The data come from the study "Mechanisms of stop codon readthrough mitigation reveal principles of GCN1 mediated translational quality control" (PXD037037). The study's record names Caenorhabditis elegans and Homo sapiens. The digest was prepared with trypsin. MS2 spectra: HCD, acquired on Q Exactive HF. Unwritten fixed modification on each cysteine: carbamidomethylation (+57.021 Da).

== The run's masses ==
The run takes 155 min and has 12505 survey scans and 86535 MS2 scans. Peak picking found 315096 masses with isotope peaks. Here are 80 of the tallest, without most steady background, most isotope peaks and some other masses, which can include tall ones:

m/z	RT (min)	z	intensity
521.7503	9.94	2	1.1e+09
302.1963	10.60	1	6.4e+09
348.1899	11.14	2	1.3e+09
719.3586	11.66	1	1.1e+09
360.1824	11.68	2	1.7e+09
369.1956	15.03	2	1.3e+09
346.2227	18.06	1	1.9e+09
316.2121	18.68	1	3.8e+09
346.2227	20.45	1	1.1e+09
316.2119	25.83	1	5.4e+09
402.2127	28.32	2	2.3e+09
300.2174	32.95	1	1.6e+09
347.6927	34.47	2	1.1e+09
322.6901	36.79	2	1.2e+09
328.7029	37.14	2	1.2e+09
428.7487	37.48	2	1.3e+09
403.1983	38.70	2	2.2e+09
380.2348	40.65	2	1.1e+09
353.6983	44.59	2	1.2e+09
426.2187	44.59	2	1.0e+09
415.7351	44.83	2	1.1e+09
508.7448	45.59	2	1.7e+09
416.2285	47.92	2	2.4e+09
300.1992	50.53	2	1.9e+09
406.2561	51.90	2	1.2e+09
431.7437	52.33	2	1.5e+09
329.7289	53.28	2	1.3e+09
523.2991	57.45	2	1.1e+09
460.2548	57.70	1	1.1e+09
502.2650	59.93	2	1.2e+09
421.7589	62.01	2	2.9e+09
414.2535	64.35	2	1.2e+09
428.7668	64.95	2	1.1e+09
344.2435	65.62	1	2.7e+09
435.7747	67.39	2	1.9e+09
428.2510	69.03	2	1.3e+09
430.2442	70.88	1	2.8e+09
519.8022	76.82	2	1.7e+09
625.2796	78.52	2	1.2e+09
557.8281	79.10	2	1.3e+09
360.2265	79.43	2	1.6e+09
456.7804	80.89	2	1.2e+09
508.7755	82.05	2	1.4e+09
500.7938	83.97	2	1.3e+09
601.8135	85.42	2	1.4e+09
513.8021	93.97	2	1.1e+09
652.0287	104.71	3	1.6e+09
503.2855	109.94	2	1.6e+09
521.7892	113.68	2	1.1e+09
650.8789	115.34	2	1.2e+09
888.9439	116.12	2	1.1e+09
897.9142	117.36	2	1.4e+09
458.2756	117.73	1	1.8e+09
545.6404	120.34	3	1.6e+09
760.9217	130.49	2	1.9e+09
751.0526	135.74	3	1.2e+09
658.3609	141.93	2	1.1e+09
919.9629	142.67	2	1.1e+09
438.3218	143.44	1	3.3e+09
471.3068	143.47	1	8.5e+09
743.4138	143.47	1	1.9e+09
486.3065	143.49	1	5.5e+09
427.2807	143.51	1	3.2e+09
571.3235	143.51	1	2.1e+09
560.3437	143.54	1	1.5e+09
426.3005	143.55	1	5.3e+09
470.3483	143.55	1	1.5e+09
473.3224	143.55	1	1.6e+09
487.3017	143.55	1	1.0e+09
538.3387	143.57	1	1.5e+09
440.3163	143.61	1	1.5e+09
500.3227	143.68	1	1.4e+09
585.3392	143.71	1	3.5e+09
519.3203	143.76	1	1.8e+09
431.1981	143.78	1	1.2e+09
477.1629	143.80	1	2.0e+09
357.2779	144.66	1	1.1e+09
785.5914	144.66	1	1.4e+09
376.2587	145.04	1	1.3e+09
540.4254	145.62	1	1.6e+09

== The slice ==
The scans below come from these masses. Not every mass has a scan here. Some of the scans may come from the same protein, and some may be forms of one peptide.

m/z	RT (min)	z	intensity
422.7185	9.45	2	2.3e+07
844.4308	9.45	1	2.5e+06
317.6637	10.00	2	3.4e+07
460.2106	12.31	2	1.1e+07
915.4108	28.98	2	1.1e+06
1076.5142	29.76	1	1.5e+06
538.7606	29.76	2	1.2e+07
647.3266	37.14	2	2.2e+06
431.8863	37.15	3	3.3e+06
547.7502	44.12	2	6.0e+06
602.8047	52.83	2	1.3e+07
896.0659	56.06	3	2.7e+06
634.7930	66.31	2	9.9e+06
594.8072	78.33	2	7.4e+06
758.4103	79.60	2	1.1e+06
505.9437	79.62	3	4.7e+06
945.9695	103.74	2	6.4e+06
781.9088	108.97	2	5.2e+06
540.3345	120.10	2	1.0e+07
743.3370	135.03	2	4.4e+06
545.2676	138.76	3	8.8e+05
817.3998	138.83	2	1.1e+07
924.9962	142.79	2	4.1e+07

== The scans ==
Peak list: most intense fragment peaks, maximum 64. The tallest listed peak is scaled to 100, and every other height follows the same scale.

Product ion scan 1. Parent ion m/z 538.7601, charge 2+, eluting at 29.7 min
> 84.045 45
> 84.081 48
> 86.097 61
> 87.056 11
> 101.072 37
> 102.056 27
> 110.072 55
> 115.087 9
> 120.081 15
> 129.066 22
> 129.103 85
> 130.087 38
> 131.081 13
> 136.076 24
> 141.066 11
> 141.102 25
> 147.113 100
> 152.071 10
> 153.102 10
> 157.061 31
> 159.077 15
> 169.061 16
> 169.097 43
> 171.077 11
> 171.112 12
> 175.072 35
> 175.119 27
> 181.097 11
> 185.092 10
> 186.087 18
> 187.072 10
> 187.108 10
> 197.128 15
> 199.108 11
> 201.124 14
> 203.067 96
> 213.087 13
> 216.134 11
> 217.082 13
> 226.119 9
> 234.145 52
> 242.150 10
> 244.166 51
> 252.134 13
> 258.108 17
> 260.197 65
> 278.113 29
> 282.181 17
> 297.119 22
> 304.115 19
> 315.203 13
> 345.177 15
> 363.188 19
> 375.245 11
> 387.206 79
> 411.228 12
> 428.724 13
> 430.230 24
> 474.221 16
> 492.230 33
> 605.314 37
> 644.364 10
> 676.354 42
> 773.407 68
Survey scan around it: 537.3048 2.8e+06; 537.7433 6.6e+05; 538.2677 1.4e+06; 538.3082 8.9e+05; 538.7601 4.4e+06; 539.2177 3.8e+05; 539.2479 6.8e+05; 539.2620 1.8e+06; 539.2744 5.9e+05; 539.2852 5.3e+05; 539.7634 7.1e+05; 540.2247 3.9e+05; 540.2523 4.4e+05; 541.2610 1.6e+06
Fragment assignments: 147.11 = y1, 203.07 = b2, 129.10 = y1-18, 387.21 = y7(2+), 773.41 = y7, 86.10 = immonium L/I, 234.15 = y2, 84.08 = immonium K-17, 84.05 = immonium E-18, 169.10 = internal-PA, 676.35 = y6, 130.09 = y1-17, 605.31 = y5, 175.07 = a2, 492.23 = y4, 102.06 = immonium E, 141.10 = internal-PA-28, 304.12 = b3, 363.19 = y3, 282.18 = internal-PAI, 474.22 = y4-18, 345.18 = y3-18, 217.08 = internal-DT, 428.72 = y8-18(2+), 171.11 = internal-TP-28, 216.13 = y2-18, 199.11 = internal-TP, 181.10 = internal-TP-18
Top hit: SDTPAIEESK
Chance of being right: 99%
From: Cleft lip and palate transmembrane protein 1 homolog (C36B7.6, Q966P8)

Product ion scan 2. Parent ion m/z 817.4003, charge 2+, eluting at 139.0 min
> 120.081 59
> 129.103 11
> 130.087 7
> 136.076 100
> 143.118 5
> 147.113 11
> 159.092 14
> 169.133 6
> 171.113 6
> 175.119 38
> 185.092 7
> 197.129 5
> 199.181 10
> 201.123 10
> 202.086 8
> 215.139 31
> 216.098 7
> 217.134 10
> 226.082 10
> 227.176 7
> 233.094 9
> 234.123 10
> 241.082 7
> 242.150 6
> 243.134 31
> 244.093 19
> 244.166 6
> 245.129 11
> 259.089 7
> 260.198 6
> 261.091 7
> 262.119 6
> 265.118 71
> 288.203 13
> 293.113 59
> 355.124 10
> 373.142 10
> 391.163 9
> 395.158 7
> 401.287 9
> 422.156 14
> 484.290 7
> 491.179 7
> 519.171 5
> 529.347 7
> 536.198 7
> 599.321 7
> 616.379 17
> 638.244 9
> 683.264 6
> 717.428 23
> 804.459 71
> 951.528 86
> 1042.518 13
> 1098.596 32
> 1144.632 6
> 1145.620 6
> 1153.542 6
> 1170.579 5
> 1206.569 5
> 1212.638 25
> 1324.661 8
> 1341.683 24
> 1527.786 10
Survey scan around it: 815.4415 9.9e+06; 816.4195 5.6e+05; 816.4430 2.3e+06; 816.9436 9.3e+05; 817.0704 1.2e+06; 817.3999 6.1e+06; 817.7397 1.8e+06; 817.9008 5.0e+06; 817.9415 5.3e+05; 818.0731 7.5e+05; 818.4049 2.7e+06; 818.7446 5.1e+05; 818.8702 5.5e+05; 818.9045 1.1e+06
Fragment assignments: 136.08 = immonium Y, 951.53 = y8, 265.12 = a2, 804.46 = y7, 120.08 = immonium F, 293.11 = b2, 175.12 = y1, 1098.60 = y9, 1212.64 = y10, 1341.68 = y11, 717.43 = y6, 244.09 = internal-EN, 616.38 = y5, 422.16 = b3, 288.20 = y2, 199.18 = internal-LL-28, 226.08 = internal-EN-18, 234.12 = internal-NF-28, 401.29 = y3, 391.16 = internal-ENF, 1324.66 = y11-17, 216.10 = internal-SQ, 227.18 = internal-LL, 529.35 = y4, 536.20 = b4, 242.15 = internal-QL, 262.12 = internal-NF, 683.26 = b5, 519.17 = b4-17
Top hit: YEENFFSTSQLLR
Chance of being right: 99%
From: Dynamin-like GTPase OPA1, mitochondrial (eat-3, Q18965)

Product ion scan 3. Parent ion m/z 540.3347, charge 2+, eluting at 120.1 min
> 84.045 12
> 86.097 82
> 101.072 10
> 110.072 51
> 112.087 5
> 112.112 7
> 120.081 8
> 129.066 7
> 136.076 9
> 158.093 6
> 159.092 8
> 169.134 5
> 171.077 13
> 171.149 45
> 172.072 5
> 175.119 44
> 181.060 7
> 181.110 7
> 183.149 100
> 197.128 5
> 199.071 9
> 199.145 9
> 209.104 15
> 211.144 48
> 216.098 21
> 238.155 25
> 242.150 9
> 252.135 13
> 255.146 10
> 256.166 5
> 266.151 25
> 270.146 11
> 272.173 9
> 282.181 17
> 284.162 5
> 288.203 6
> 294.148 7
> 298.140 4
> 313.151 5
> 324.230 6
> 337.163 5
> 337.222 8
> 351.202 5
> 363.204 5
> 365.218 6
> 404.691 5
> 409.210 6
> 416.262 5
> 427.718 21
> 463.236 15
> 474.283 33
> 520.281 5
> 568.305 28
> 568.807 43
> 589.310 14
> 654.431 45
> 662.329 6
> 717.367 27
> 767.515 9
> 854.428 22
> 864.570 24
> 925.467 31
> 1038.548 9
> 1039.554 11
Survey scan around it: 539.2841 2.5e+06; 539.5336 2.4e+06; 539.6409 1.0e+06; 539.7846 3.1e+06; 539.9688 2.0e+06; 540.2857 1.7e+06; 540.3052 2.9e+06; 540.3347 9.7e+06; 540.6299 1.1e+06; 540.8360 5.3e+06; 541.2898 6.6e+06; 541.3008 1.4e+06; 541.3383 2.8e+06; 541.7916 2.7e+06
Fragment assignments: 86.10 = immonium L/I, 654.43 = y6, 175.12 = y1, 864.57 = y8, 216.10 = b2, 255.15 = y2-17, 199.07 = b2-17, 272.17 = y2, 767.52 = y7, 409.21 = b4-17, 158.09 = y1-17, 324.23 = internal-PIL, 313.15 = b3, 112.09 = immonium R-17
Top hit: TNPILGVIPR
Chance of being right: 99%
From: Cleft lip and palate transmembrane protein 1 homolog (C36B7.6, Q966P8)

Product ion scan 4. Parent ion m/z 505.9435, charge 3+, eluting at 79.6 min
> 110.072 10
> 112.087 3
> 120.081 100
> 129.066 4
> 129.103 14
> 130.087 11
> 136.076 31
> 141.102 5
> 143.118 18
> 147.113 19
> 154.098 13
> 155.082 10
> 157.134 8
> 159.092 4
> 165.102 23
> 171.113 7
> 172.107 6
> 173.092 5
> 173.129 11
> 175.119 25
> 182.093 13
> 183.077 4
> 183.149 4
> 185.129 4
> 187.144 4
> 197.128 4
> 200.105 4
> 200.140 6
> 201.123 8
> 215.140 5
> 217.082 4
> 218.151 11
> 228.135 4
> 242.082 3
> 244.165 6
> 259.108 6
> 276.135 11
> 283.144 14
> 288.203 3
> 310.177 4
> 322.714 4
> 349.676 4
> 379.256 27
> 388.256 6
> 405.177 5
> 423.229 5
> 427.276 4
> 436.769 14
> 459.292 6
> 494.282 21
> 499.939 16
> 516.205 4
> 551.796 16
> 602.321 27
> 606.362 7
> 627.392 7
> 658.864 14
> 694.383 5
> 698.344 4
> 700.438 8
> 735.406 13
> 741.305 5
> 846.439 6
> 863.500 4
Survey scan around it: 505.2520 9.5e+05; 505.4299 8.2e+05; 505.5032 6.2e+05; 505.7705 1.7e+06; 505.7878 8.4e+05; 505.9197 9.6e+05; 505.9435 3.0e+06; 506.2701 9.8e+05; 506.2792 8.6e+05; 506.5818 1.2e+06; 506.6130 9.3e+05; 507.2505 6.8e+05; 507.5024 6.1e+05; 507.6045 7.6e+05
Fragment assignments: 379.26 = y6(2+), 602.32 = y10(2+), 175.12 = y1, 494.28 = y8(2+), 551.80 = y9(2+), 499.94 = precursor-18(3+), 658.86 = y11(2+), 436.77 = y7(2+), 182.09 = b2-18, 627.39 = y5-17, 172.11 = a2, 741.31 = b7-18, 694.38 = y12(2+), 183.08 = b2-17, 427.28 = y3-17, 200.11 = b2, 322.71 = y5(2+), 112.09 = immonium R-17
Top hit: QALTDDDITVIRR
Chance of being right: 99%
From: Dynamin-like GTPase OPA1, mitochondrial (eat-3, Q18965)
Probable co-eluting peptide: FQEFAGIAK, charge 2, m/z 505.77; its peaks: 147.11 = y1, 218.15 = y2, 276.14 = b2, 388.26 = y4, 405.18 = b3, 459.29 = y5, 606.36 = y6, 735.41 = y7

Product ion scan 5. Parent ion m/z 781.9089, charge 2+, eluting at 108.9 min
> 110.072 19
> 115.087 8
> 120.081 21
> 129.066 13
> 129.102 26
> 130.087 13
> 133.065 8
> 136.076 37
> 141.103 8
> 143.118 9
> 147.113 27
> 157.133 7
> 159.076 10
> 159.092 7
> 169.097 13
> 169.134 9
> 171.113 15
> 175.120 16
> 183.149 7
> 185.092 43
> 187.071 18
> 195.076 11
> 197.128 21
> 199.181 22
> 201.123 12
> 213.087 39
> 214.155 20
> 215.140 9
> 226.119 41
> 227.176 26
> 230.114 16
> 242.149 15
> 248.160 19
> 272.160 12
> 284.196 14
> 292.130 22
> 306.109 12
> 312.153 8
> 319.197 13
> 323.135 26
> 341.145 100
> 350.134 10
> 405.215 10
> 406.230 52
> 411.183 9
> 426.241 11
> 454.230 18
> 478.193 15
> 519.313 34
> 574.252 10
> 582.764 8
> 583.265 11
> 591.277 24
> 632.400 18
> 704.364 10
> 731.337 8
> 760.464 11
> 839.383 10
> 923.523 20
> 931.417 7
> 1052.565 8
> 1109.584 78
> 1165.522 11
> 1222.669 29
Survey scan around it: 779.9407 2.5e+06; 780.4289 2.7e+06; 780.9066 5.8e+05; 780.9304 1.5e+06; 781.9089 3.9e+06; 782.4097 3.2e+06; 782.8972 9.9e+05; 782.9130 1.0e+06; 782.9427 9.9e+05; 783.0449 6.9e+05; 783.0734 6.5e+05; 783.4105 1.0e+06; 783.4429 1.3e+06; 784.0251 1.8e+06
Fragment assignments: 341.15 = b3, 1109.58 = y10, 406.23 = y4, 185.09 = a2, 226.12 = internal-PQ, 213.09 = b2, 136.08 = immonium Y, 519.31 = y5, 1222.67 = y11, 147.11 = y1, 129.10 = y1-18, 323.14 = b3-18, 227.18 = internal-II, 292.13 = internal-YQ, 199.18 = internal-II-28, 923.52 = y8, 214.16 = internal-QI-28, 248.16 = y2, 632.40 = y6, 454.23 = b4, 187.07 = internal-GE, 242.15 = internal-QI, 171.11 = internal-IG, 478.19 = internal-GEYQ, 130.09 = y1-17, 319.20 = y3, 201.12 = internal-IS, 272.16 = internal-ISA, 195.08 = b2-18, 760.46 = y7, 350.13 = internal-GEY, 405.22 = internal-YQI, 159.08 = internal-SA, 143.12 = internal-IG-28, 1052.57 = y9, 931.42 = b8
Top hit: DPQIGEYQIISATK
Chance of being right: 99%
From: Methyltransferase domain-containing protein (CELE_H20J04.9, Q4W5T6)

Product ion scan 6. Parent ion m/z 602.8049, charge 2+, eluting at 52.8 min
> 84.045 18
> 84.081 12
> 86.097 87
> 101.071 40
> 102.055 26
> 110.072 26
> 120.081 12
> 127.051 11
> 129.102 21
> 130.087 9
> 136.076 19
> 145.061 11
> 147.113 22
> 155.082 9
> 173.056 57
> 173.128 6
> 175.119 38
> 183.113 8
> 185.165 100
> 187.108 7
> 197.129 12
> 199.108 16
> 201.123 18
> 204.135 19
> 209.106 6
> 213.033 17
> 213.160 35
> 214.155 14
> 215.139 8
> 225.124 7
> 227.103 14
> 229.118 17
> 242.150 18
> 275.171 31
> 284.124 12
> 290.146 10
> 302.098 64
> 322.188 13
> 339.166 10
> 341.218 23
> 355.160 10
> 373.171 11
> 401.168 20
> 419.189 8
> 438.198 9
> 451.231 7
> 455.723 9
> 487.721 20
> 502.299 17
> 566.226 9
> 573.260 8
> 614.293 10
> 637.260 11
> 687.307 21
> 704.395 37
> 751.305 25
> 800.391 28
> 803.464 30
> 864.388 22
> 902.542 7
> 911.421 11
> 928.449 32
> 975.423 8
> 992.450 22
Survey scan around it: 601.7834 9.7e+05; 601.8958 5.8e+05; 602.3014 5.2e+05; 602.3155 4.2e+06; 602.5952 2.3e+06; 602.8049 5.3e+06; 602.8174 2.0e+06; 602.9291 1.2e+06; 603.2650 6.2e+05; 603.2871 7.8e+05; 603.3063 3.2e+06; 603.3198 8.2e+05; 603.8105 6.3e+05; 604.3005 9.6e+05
Fragment assignments: 185.17 = a2, 86.10 = immonium L/I, 101.07 = immonium Q, 175.12 = y1, 213.16 = b2, 928.45 = y8-64, 800.39 = y7-64, 102.06 = immonium E, 751.31 = y6, 341.22 = b3, 864.39 = y7, 992.45 = y8, 687.31 = y6-64, 487.72 = y8-18(2+), 84.05 = immonium E-18, 637.26 = y5, 290.15 = y2, 566.23 = y4, 573.26 = y5-64, 419.19 = y3, 975.42 = y8-17
Top hit: VIQLNAM(+15.99)EDR
Chance of being right: 99%
From: Dynamin-like GTPase OPA1, mitochondrial (eat-3, Q18965)

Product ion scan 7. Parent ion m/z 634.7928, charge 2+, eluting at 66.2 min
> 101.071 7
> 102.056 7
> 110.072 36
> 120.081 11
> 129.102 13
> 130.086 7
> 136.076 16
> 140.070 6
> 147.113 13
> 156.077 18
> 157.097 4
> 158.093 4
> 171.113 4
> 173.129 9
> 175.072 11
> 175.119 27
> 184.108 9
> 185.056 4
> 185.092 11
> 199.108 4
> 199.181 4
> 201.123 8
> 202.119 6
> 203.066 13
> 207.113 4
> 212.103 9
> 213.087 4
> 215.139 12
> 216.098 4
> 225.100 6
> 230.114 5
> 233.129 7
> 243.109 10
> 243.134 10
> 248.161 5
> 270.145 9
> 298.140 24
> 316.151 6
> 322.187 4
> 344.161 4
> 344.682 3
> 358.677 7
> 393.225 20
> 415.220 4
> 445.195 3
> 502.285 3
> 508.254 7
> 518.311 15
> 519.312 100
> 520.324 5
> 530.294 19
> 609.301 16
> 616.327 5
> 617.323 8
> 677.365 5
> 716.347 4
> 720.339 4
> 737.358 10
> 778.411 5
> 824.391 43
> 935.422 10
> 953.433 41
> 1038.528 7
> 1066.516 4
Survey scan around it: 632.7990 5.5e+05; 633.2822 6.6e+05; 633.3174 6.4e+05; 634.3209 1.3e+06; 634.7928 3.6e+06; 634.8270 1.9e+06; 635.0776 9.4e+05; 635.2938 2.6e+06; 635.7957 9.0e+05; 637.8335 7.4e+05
Fragment assignments: 824.39 = y7, 953.43 = y8, 175.12 = y1, 298.14 = b3-18, 393.23 = y3, 609.30 = y5, 203.07 = b2, 120.08 = immonium F, 175.07 = a2, 935.42 = y8-18, 737.36 = y6, 508.25 = y4, 102.06 = immonium E, 101.07 = immonium Q, 316.15 = b3, 185.06 = b2-18, 1066.52 = y9, 322.19 = y2, 158.09 = y1-17, 445.20 = b4
Top hit: DSIESQTDAFR
Chance of being right: 99%
From: Dynamin-like GTPase OPA1, mitochondrial (eat-3, Q18965)
Probable co-eluting peptide: QTPYTFPGGTAK, charge 2, m/z 634.32; its peaks: 147.11 = y1, 230.11 = b2, 530.29 = y6, 677.37 = y7, 778.41 = y8, 1038.53 = y10

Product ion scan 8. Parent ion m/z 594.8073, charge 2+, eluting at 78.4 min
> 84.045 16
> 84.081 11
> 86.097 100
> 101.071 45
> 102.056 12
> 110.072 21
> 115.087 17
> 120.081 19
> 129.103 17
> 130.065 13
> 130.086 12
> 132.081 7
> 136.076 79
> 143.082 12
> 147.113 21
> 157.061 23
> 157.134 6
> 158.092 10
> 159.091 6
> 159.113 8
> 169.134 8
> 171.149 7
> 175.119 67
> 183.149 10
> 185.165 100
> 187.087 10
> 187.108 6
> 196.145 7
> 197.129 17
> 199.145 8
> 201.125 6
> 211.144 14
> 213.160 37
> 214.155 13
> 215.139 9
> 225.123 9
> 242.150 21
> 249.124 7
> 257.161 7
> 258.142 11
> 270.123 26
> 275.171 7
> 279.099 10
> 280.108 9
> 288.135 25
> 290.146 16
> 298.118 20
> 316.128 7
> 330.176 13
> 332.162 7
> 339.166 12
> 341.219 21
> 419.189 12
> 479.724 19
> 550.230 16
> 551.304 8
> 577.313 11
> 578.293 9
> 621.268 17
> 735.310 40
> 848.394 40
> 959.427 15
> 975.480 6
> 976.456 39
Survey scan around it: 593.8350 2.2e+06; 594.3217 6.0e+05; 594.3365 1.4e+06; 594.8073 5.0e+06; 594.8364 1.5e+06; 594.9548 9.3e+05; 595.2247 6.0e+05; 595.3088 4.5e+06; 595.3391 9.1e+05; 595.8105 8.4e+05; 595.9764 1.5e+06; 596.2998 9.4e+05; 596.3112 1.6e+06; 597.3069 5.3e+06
Against scan 6, this peptide measures about 16.00 Da lighter. The peaks in common include scan 6's b2, b3, y1, y2 and y3. Shifted by that mass: scan 6's y4 to 550.23, y5 to 621.27, y6 to 735.31, y7 to 848.39, y8 to 976.46.
Fragment assignments: 86.10 = immonium L/I, 185.17 = a2, 175.12 = y1, 101.07 = immonium Q, 848.39 = y7, 735.31 = y6, 976.46 = y8, 213.16 = b2, 242.15 = internal-IQ, 341.22 = b3, 479.72 = y8-18(2+), 621.27 = y5, 290.15 = y2, 550.23 = y4, 84.05 = immonium E-18, 959.43 = y8-17, 214.16 = internal-IQ-28, 102.06 = immonium E, 419.19 = y3, 158.09 = y1-17
Top hit: VIQLNAMEDR
Chance of being right: 99%
From: Dynamin-like GTPase OPA1, mitochondrial (eat-3, Q18965)

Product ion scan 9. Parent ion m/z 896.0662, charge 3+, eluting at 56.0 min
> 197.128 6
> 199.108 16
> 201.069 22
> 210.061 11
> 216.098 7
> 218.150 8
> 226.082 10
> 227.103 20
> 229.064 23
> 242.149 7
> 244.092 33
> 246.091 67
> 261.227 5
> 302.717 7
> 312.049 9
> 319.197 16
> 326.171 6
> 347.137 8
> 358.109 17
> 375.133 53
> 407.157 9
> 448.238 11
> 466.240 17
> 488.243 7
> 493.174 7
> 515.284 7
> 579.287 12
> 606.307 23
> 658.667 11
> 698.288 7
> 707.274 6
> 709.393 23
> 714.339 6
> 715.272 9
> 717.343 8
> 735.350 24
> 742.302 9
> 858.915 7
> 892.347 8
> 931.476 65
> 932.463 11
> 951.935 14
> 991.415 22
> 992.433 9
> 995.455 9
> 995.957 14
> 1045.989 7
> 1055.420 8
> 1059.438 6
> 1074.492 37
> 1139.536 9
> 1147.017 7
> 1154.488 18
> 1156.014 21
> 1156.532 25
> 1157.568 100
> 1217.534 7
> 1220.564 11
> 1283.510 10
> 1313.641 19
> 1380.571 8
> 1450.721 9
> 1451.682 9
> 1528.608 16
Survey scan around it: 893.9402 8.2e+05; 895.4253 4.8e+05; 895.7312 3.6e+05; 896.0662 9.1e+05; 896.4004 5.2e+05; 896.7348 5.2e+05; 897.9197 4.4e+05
Fragment assignments: 1157.57 = y11, 246.09 = b2, 931.48 = y9, 375.13 = b3, 1074.49 = y21(2+), 244.09 = internal-NE, 735.35 = y7, 229.06 = b2-17, 606.31 = y6, 1156.01 = y22(2+), 227.10 = internal-PE, 1313.64 = y13, 466.24 = y9(2+), 358.11 = b3-17, 199.11 = internal-PE-28, 1528.61 = b14, 319.20 = y3, 951.94 = y18(2+), 995.96 = y19(2+) M+1, 579.29 = y11(2+), 1220.56 = y23(2+), 448.24 = y4, 226.08 = internal-NE-18, 715.27 = b13(2+), 407.16 = internal-NEY, 1450.72 = y14, 1139.54 = y11-18, 995.46 = y19(2+), 347.14 = a3, 717.34 = y7-18, 218.15 = y2, 1045.99 = y20(2+), 1147.02 = y22-18(2+), 858.92 = y16(2+), 216.10 = internal-NE-28, 197.13 = internal-VP, 326.17 = internal-VPE
Top hit: MNEYGTSGEHEHGVPEPVEGTETAK isolated at M+1
Chance of being right: 99%
From: Cleft lip and palate transmembrane protein 1 homolog (C36B7.6, Q966P8)

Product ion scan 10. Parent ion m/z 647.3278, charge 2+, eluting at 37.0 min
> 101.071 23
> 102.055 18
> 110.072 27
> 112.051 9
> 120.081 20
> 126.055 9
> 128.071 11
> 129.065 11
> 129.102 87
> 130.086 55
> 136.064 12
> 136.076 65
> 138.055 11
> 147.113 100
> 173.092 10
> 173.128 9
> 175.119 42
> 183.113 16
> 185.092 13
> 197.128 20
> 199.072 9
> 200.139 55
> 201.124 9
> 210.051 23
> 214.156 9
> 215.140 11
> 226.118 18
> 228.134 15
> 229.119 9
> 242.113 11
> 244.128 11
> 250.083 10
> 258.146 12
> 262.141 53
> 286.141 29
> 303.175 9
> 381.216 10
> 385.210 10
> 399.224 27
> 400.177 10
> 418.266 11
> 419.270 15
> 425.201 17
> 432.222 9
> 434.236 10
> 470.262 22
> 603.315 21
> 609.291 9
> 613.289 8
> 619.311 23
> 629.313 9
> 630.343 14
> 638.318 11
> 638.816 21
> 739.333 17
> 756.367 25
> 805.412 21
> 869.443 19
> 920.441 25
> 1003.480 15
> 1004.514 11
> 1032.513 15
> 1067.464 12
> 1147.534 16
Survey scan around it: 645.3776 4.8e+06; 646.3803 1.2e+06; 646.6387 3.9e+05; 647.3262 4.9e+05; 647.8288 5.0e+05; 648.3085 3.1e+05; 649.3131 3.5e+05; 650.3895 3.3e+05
Fragment assignments: 147.11 = y1, 129.10 = y1-18, 136.08 = immonium Y, 130.09 = y1-17, 262.14 = y2, 756.37 = b6, 920.44 = y7-18, 101.07 = a1, 638.82 = precursor-17(2+), 869.44 = b7, 102.06 = immonium E, 425.20 = y3, 739.33 = b6-17, 1147.53 = b9, 1032.51 = b8, 244.13 = y2-18, 1004.51 = a8, 638.32 = precursor-18(2+), 214.16 = a2
Top hit: QLNRDELYDK
Chance of being right: 90%
From: Dynamin-like GTPase OPA1, mitochondrial (eat-3, Q18965)

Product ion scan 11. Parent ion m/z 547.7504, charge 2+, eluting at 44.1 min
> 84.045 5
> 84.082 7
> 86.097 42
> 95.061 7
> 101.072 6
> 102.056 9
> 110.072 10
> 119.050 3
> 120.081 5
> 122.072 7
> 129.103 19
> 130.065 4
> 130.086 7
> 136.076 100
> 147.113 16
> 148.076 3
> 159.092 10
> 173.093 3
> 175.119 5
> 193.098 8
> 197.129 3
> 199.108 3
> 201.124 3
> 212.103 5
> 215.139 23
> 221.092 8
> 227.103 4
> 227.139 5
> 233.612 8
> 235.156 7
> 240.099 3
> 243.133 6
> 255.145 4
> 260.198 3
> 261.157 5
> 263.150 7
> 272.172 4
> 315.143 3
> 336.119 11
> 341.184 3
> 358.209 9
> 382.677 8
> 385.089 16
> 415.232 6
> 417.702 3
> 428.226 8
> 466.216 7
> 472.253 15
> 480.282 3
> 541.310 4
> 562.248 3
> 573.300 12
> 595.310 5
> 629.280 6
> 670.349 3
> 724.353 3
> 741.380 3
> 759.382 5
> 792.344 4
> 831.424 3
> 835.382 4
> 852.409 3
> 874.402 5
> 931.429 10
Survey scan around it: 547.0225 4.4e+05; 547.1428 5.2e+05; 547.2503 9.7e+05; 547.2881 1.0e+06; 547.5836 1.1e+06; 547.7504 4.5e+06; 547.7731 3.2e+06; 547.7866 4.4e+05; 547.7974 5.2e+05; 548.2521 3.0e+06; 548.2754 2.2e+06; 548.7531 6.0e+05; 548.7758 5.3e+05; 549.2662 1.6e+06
Fragment assignments: 136.08 = immonium Y, 129.10 = y1-18, 147.11 = y1, 472.25 = y5, 573.30 = y6, 336.12 = b3, 159.09 = immonium W, 931.43 = y9, 358.21 = y3, 221.09 = b2, 193.10 = a2, 466.22 = y9(2+), 84.08 = immonium K-17, 130.09 = y1-17, 415.23 = y4, 759.38 = y7, 212.10 = internal-PN, 261.16 = y2, 874.40 = y8, 341.18 = y3-17
Top hit: YGDWTGGPNK
Chance of being right: 99%
From: Cleft lip and palate transmembrane protein 1 homolog (C36B7.6, Q966P8)

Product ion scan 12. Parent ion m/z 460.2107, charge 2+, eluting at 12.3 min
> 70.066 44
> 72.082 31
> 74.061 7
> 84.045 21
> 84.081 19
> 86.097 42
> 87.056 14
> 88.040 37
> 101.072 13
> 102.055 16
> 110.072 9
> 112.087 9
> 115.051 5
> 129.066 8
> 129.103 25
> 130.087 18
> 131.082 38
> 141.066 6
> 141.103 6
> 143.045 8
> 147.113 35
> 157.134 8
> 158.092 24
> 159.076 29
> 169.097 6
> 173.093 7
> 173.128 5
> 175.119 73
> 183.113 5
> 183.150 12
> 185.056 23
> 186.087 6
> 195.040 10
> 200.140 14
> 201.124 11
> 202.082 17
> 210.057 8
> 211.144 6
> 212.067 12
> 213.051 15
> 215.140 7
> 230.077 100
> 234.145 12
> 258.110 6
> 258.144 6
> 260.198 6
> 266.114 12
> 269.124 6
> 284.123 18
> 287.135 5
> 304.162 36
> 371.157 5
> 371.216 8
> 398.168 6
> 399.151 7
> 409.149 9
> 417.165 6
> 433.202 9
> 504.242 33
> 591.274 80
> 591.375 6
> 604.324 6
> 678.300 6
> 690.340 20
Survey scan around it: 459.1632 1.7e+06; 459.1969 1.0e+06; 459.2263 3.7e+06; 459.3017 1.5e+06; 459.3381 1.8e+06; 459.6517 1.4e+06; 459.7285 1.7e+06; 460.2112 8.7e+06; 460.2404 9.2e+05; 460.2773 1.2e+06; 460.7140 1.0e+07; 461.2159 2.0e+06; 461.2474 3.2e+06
Fragment assignments: 230.08 = b2, 591.27 = y5, 175.12 = y1, 131.08 = internal-SA-28, 88.04 = a1, 304.16 = y2, 504.24 = y4, 72.08 = immonium V, 159.08 = internal-SA, 158.09 = y1-17, 84.05 = immonium E-18, 690.34 = y6, 202.08 = a2, 102.06 = immonium E, 213.05 = b2-17, 87.06 = immonium N, 212.07 = b2-18, 433.20 = y3, 112.09 = immonium R-17, 399.15 = b4-17, 398.17 = b4-18, 141.07 = internal-SA-18, 417.17 = internal-SAEE, 258.14 = internal-VSA, 287.14 = y2-17
Top hit: DNVSAEER
Chance of being right: 99%
From: Dynamin-like GTPase OPA1, mitochondrial (eat-3, Q18965)

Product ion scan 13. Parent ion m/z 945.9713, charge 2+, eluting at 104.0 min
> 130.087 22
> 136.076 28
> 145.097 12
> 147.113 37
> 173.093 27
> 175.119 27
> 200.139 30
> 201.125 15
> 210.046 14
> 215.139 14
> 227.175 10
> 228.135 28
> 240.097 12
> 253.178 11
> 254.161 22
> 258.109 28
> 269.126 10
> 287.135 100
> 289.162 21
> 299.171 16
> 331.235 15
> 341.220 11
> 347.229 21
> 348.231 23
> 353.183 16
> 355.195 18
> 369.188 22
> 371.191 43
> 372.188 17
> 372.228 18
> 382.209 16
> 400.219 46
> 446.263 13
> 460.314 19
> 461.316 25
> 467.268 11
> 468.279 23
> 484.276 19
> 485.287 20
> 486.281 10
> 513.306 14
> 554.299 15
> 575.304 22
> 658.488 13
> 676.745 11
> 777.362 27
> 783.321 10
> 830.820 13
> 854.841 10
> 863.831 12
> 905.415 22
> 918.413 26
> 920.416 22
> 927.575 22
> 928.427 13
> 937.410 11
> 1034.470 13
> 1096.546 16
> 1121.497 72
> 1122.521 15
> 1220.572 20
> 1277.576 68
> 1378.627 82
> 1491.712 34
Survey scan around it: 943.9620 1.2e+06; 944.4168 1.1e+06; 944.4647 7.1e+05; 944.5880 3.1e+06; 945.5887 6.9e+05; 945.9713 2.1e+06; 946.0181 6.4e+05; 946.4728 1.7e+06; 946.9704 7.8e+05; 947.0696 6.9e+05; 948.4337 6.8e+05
Fragment assignments: 287.14 = b3, 1378.63 = y13, 1121.50 = y10, 1277.58 = y12, 400.22 = b4, 147.11 = y1, 1491.71 = y14, 200.14 = y2-18, 228.14 = internal-NL, 258.11 = internal-EQ, 777.36 = y7, 173.09 = b2, 130.09 = y1-17, 575.30 = y5, 905.42 = y8, 1220.57 = y11, 299.17 = internal-ANL, 1096.55 = b11-18, 382.21 = b4-18, 331.24 = y3, 201.13 = y2-17, 215.14 = internal-LT, 513.31 = b5, 1034.47 = y9, 446.26 = y4, 145.10 = a2, 240.10 = internal-EQ-18, 341.22 = internal-NLL, 227.18 = internal-LL, 269.13 = b3-18
Top hit: TANLLTGVSEQSDEDLAK
Chance of being right: 99%
From: Cleft lip and palate transmembrane protein 1 homolog (C36B7.6, Q966P8)

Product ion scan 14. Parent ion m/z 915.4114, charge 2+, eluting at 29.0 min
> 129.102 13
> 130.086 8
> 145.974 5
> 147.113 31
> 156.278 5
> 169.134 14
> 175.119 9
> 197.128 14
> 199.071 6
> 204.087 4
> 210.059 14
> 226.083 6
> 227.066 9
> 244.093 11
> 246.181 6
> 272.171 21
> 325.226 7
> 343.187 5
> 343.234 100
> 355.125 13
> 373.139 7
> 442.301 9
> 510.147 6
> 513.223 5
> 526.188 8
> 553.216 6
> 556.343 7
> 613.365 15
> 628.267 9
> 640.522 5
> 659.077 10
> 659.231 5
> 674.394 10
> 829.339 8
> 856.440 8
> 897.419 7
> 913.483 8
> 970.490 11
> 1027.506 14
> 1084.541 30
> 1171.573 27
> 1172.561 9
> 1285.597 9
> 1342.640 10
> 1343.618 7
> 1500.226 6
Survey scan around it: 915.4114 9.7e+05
Fragment assignments: 343.23 = y3, 147.11 = y1, 1084.54 = y13, 1171.57 = y14, 613.37 = y6, 169.13 = internal-VP-28, 1027.51 = y12, 197.13 = internal-VP, 129.10 = y1-18, 355.13 = b3-18, 970.49 = y11, 244.09 = internal-DQ, 1342.64 = y16, 442.30 = y4, 227.07 = b2-18, 1285.60 = y15, 526.19 = b5-18, 130.09 = y1-17, 856.44 = y9, 913.48 = y10, 373.14 = b3, 556.34 = y5, 246.18 = y2
Top hit: EDQNGNSGGGGGGEGNVPVK isolated at M+1
Chance of being right: 99%
From: Dynamin-like GTPase OPA1, mitochondrial (eat-3, Q18965)

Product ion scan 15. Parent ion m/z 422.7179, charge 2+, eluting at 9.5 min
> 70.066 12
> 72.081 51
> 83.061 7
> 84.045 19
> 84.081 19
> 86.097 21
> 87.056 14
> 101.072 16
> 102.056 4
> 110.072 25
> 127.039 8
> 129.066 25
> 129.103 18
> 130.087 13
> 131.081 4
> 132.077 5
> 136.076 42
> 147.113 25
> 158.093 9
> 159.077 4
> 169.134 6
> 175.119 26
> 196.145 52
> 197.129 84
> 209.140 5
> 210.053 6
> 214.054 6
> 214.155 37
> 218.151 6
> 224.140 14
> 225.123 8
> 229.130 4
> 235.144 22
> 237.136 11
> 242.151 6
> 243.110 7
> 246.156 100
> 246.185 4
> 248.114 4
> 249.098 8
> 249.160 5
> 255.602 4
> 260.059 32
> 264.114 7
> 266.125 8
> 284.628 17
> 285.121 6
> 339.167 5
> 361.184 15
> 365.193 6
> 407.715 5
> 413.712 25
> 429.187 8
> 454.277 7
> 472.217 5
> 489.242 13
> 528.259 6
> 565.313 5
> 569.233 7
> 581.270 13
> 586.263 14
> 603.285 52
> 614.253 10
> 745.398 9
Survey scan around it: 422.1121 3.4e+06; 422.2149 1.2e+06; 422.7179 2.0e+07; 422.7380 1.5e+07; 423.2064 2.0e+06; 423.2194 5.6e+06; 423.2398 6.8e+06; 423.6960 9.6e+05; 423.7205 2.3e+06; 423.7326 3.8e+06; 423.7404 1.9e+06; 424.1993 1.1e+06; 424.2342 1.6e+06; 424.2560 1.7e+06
Fragment assignments: 246.16 = y2, 603.29 = y5, 214.16 = a2, 175.12 = y1, 413.71 = precursor-18(2+), 86.10 = immonium L/I, 84.05 = immonium Q-17, 101.07 = a1, 361.18 = y3, 224.14 = b2-18, 87.06 = immonium N, 586.26 = y5-17, 581.27 = b5-18, 489.24 = y4, 158.09 = y1-17, 225.12 = b2-17, 242.15 = b2, 472.22 = y4-17, 339.17 = b3-17, 229.13 = y2-17
Top hit: QINQDAR
Chance of being right: 99%
From: Dynamin-like GTPase OPA1, mitochondrial (eat-3, Q18965)

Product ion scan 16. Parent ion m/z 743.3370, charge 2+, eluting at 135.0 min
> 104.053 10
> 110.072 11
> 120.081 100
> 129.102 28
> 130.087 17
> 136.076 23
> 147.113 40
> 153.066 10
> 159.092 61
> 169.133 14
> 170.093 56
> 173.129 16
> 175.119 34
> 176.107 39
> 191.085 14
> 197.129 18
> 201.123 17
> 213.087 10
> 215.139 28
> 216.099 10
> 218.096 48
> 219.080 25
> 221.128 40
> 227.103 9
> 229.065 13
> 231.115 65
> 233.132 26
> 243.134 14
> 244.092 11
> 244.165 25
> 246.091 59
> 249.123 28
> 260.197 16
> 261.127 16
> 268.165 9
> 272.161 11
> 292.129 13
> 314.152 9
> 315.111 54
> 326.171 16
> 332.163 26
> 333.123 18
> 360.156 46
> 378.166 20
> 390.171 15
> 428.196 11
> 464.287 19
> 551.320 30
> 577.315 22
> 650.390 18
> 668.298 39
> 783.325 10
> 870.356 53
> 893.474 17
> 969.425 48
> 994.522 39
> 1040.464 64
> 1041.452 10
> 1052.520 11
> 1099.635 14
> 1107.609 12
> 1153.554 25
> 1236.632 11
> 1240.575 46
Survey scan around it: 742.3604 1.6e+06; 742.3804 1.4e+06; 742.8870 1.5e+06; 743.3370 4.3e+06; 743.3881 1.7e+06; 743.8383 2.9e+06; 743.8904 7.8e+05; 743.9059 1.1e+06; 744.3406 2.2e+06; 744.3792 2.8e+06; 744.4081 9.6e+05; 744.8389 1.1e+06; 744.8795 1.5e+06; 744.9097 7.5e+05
Fragment assignments: 120.08 = immonium F, 1040.46 = y8, 159.09 = immonium W, 246.09 = b2, 315.11 = b3-18, 870.36 = y6, 218.10 = a2, 969.43 = y7, 1240.58 = y10, 668.30 = y4, 175.12 = y1, 332.16 = internal-MSL, 219.08 = internal-MS, 1153.55 = y9, 333.12 = b3, 201.12 = internal-SL, 173.13 = internal-SL-28, 191.09 = internal-MS-28, 229.07 = b2-17, 272.16 = internal-SLA, 428.20 = b4-18, 104.05 = immonium M, 783.33 = y5, 314.15 = internal-MSL-18
Top hit: NMSLAVSDCFWR
Chance of being right: 99%
From: Dynamin-like GTPase OPA1, mitochondrial (eat-3, Q18965)
Probable co-eluting peptide: FTEITNEVSGFIK, charge 2, m/z 742.89; its peaks: 147.11 = y1, 249.12 = b2, 260.20 = y2, 378.17 = b3, 464.29 = y4, 551.32 = y5, 650.39 = y6, 893.47 = y8, 994.52 = y9, 1107.61 = y10

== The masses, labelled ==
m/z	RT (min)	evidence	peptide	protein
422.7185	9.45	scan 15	QINQDAR	eat-3
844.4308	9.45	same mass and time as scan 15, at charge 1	QINQDAR	eat-3
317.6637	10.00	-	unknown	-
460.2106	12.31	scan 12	DNVSAEER	eat-3
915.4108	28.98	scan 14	EDQNGNSGGGGGGEGNVPVK isolated at M+1	eat-3
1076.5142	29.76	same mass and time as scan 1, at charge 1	SDTPAIEESK	C36B7.6
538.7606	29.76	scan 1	SDTPAIEESK	C36B7.6
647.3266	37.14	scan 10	QLNRDELYDK	eat-3
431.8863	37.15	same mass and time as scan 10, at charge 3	QLNRDELYDK	eat-3
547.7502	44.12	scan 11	YGDWTGGPNK	C36B7.6
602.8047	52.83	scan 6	VIQLNAM(+15.99)EDR	eat-3
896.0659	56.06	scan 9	MNEYGTSGEHEHGVPEPVEGTETAK isolated at M+1	C36B7.6
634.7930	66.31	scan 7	DSIESQTDAFR	eat-3
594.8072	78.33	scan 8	VIQLNAMEDR	eat-3
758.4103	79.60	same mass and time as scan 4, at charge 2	QALTDDDITVIRR	eat-3
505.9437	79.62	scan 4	QALTDDDITVIRR	eat-3
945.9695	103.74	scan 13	TANLLTGVSEQSDEDLAK	C36B7.6
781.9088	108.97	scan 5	DPQIGEYQIISATK	Methyltransferase domain-containing protein (Q4W5T6)
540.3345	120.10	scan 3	TNPILGVIPR	C36B7.6
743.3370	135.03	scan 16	NMSLAVSDCFWR	eat-3
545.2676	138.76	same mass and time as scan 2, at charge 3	YEENFFSTSQLLR	eat-3
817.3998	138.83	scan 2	YEENFFSTSQLLR	eat-3
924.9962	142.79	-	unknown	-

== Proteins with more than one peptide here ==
- Scans 1, 3, 9, 11 and 13: 5 peptides of Cleft lip and palate transmembrane protein 1 homolog (C36B7.6, Q966P8). These scans cover residues 109-118, 183-200, 415-424 and 565-599 of its 602 residues.
- Scans 2, 4, 6, 7, 8, 10, 12, 14, 15 and 16: 9 peptides of Dynamin-like GTPase OPA1, mitochondrial (eat-3, Q18965). These scans cover residues 162-181, 205-212, 517-529, 542-553, 557-567, 586-595, 683-689, 725-734 and 808-820 of its 964 residues.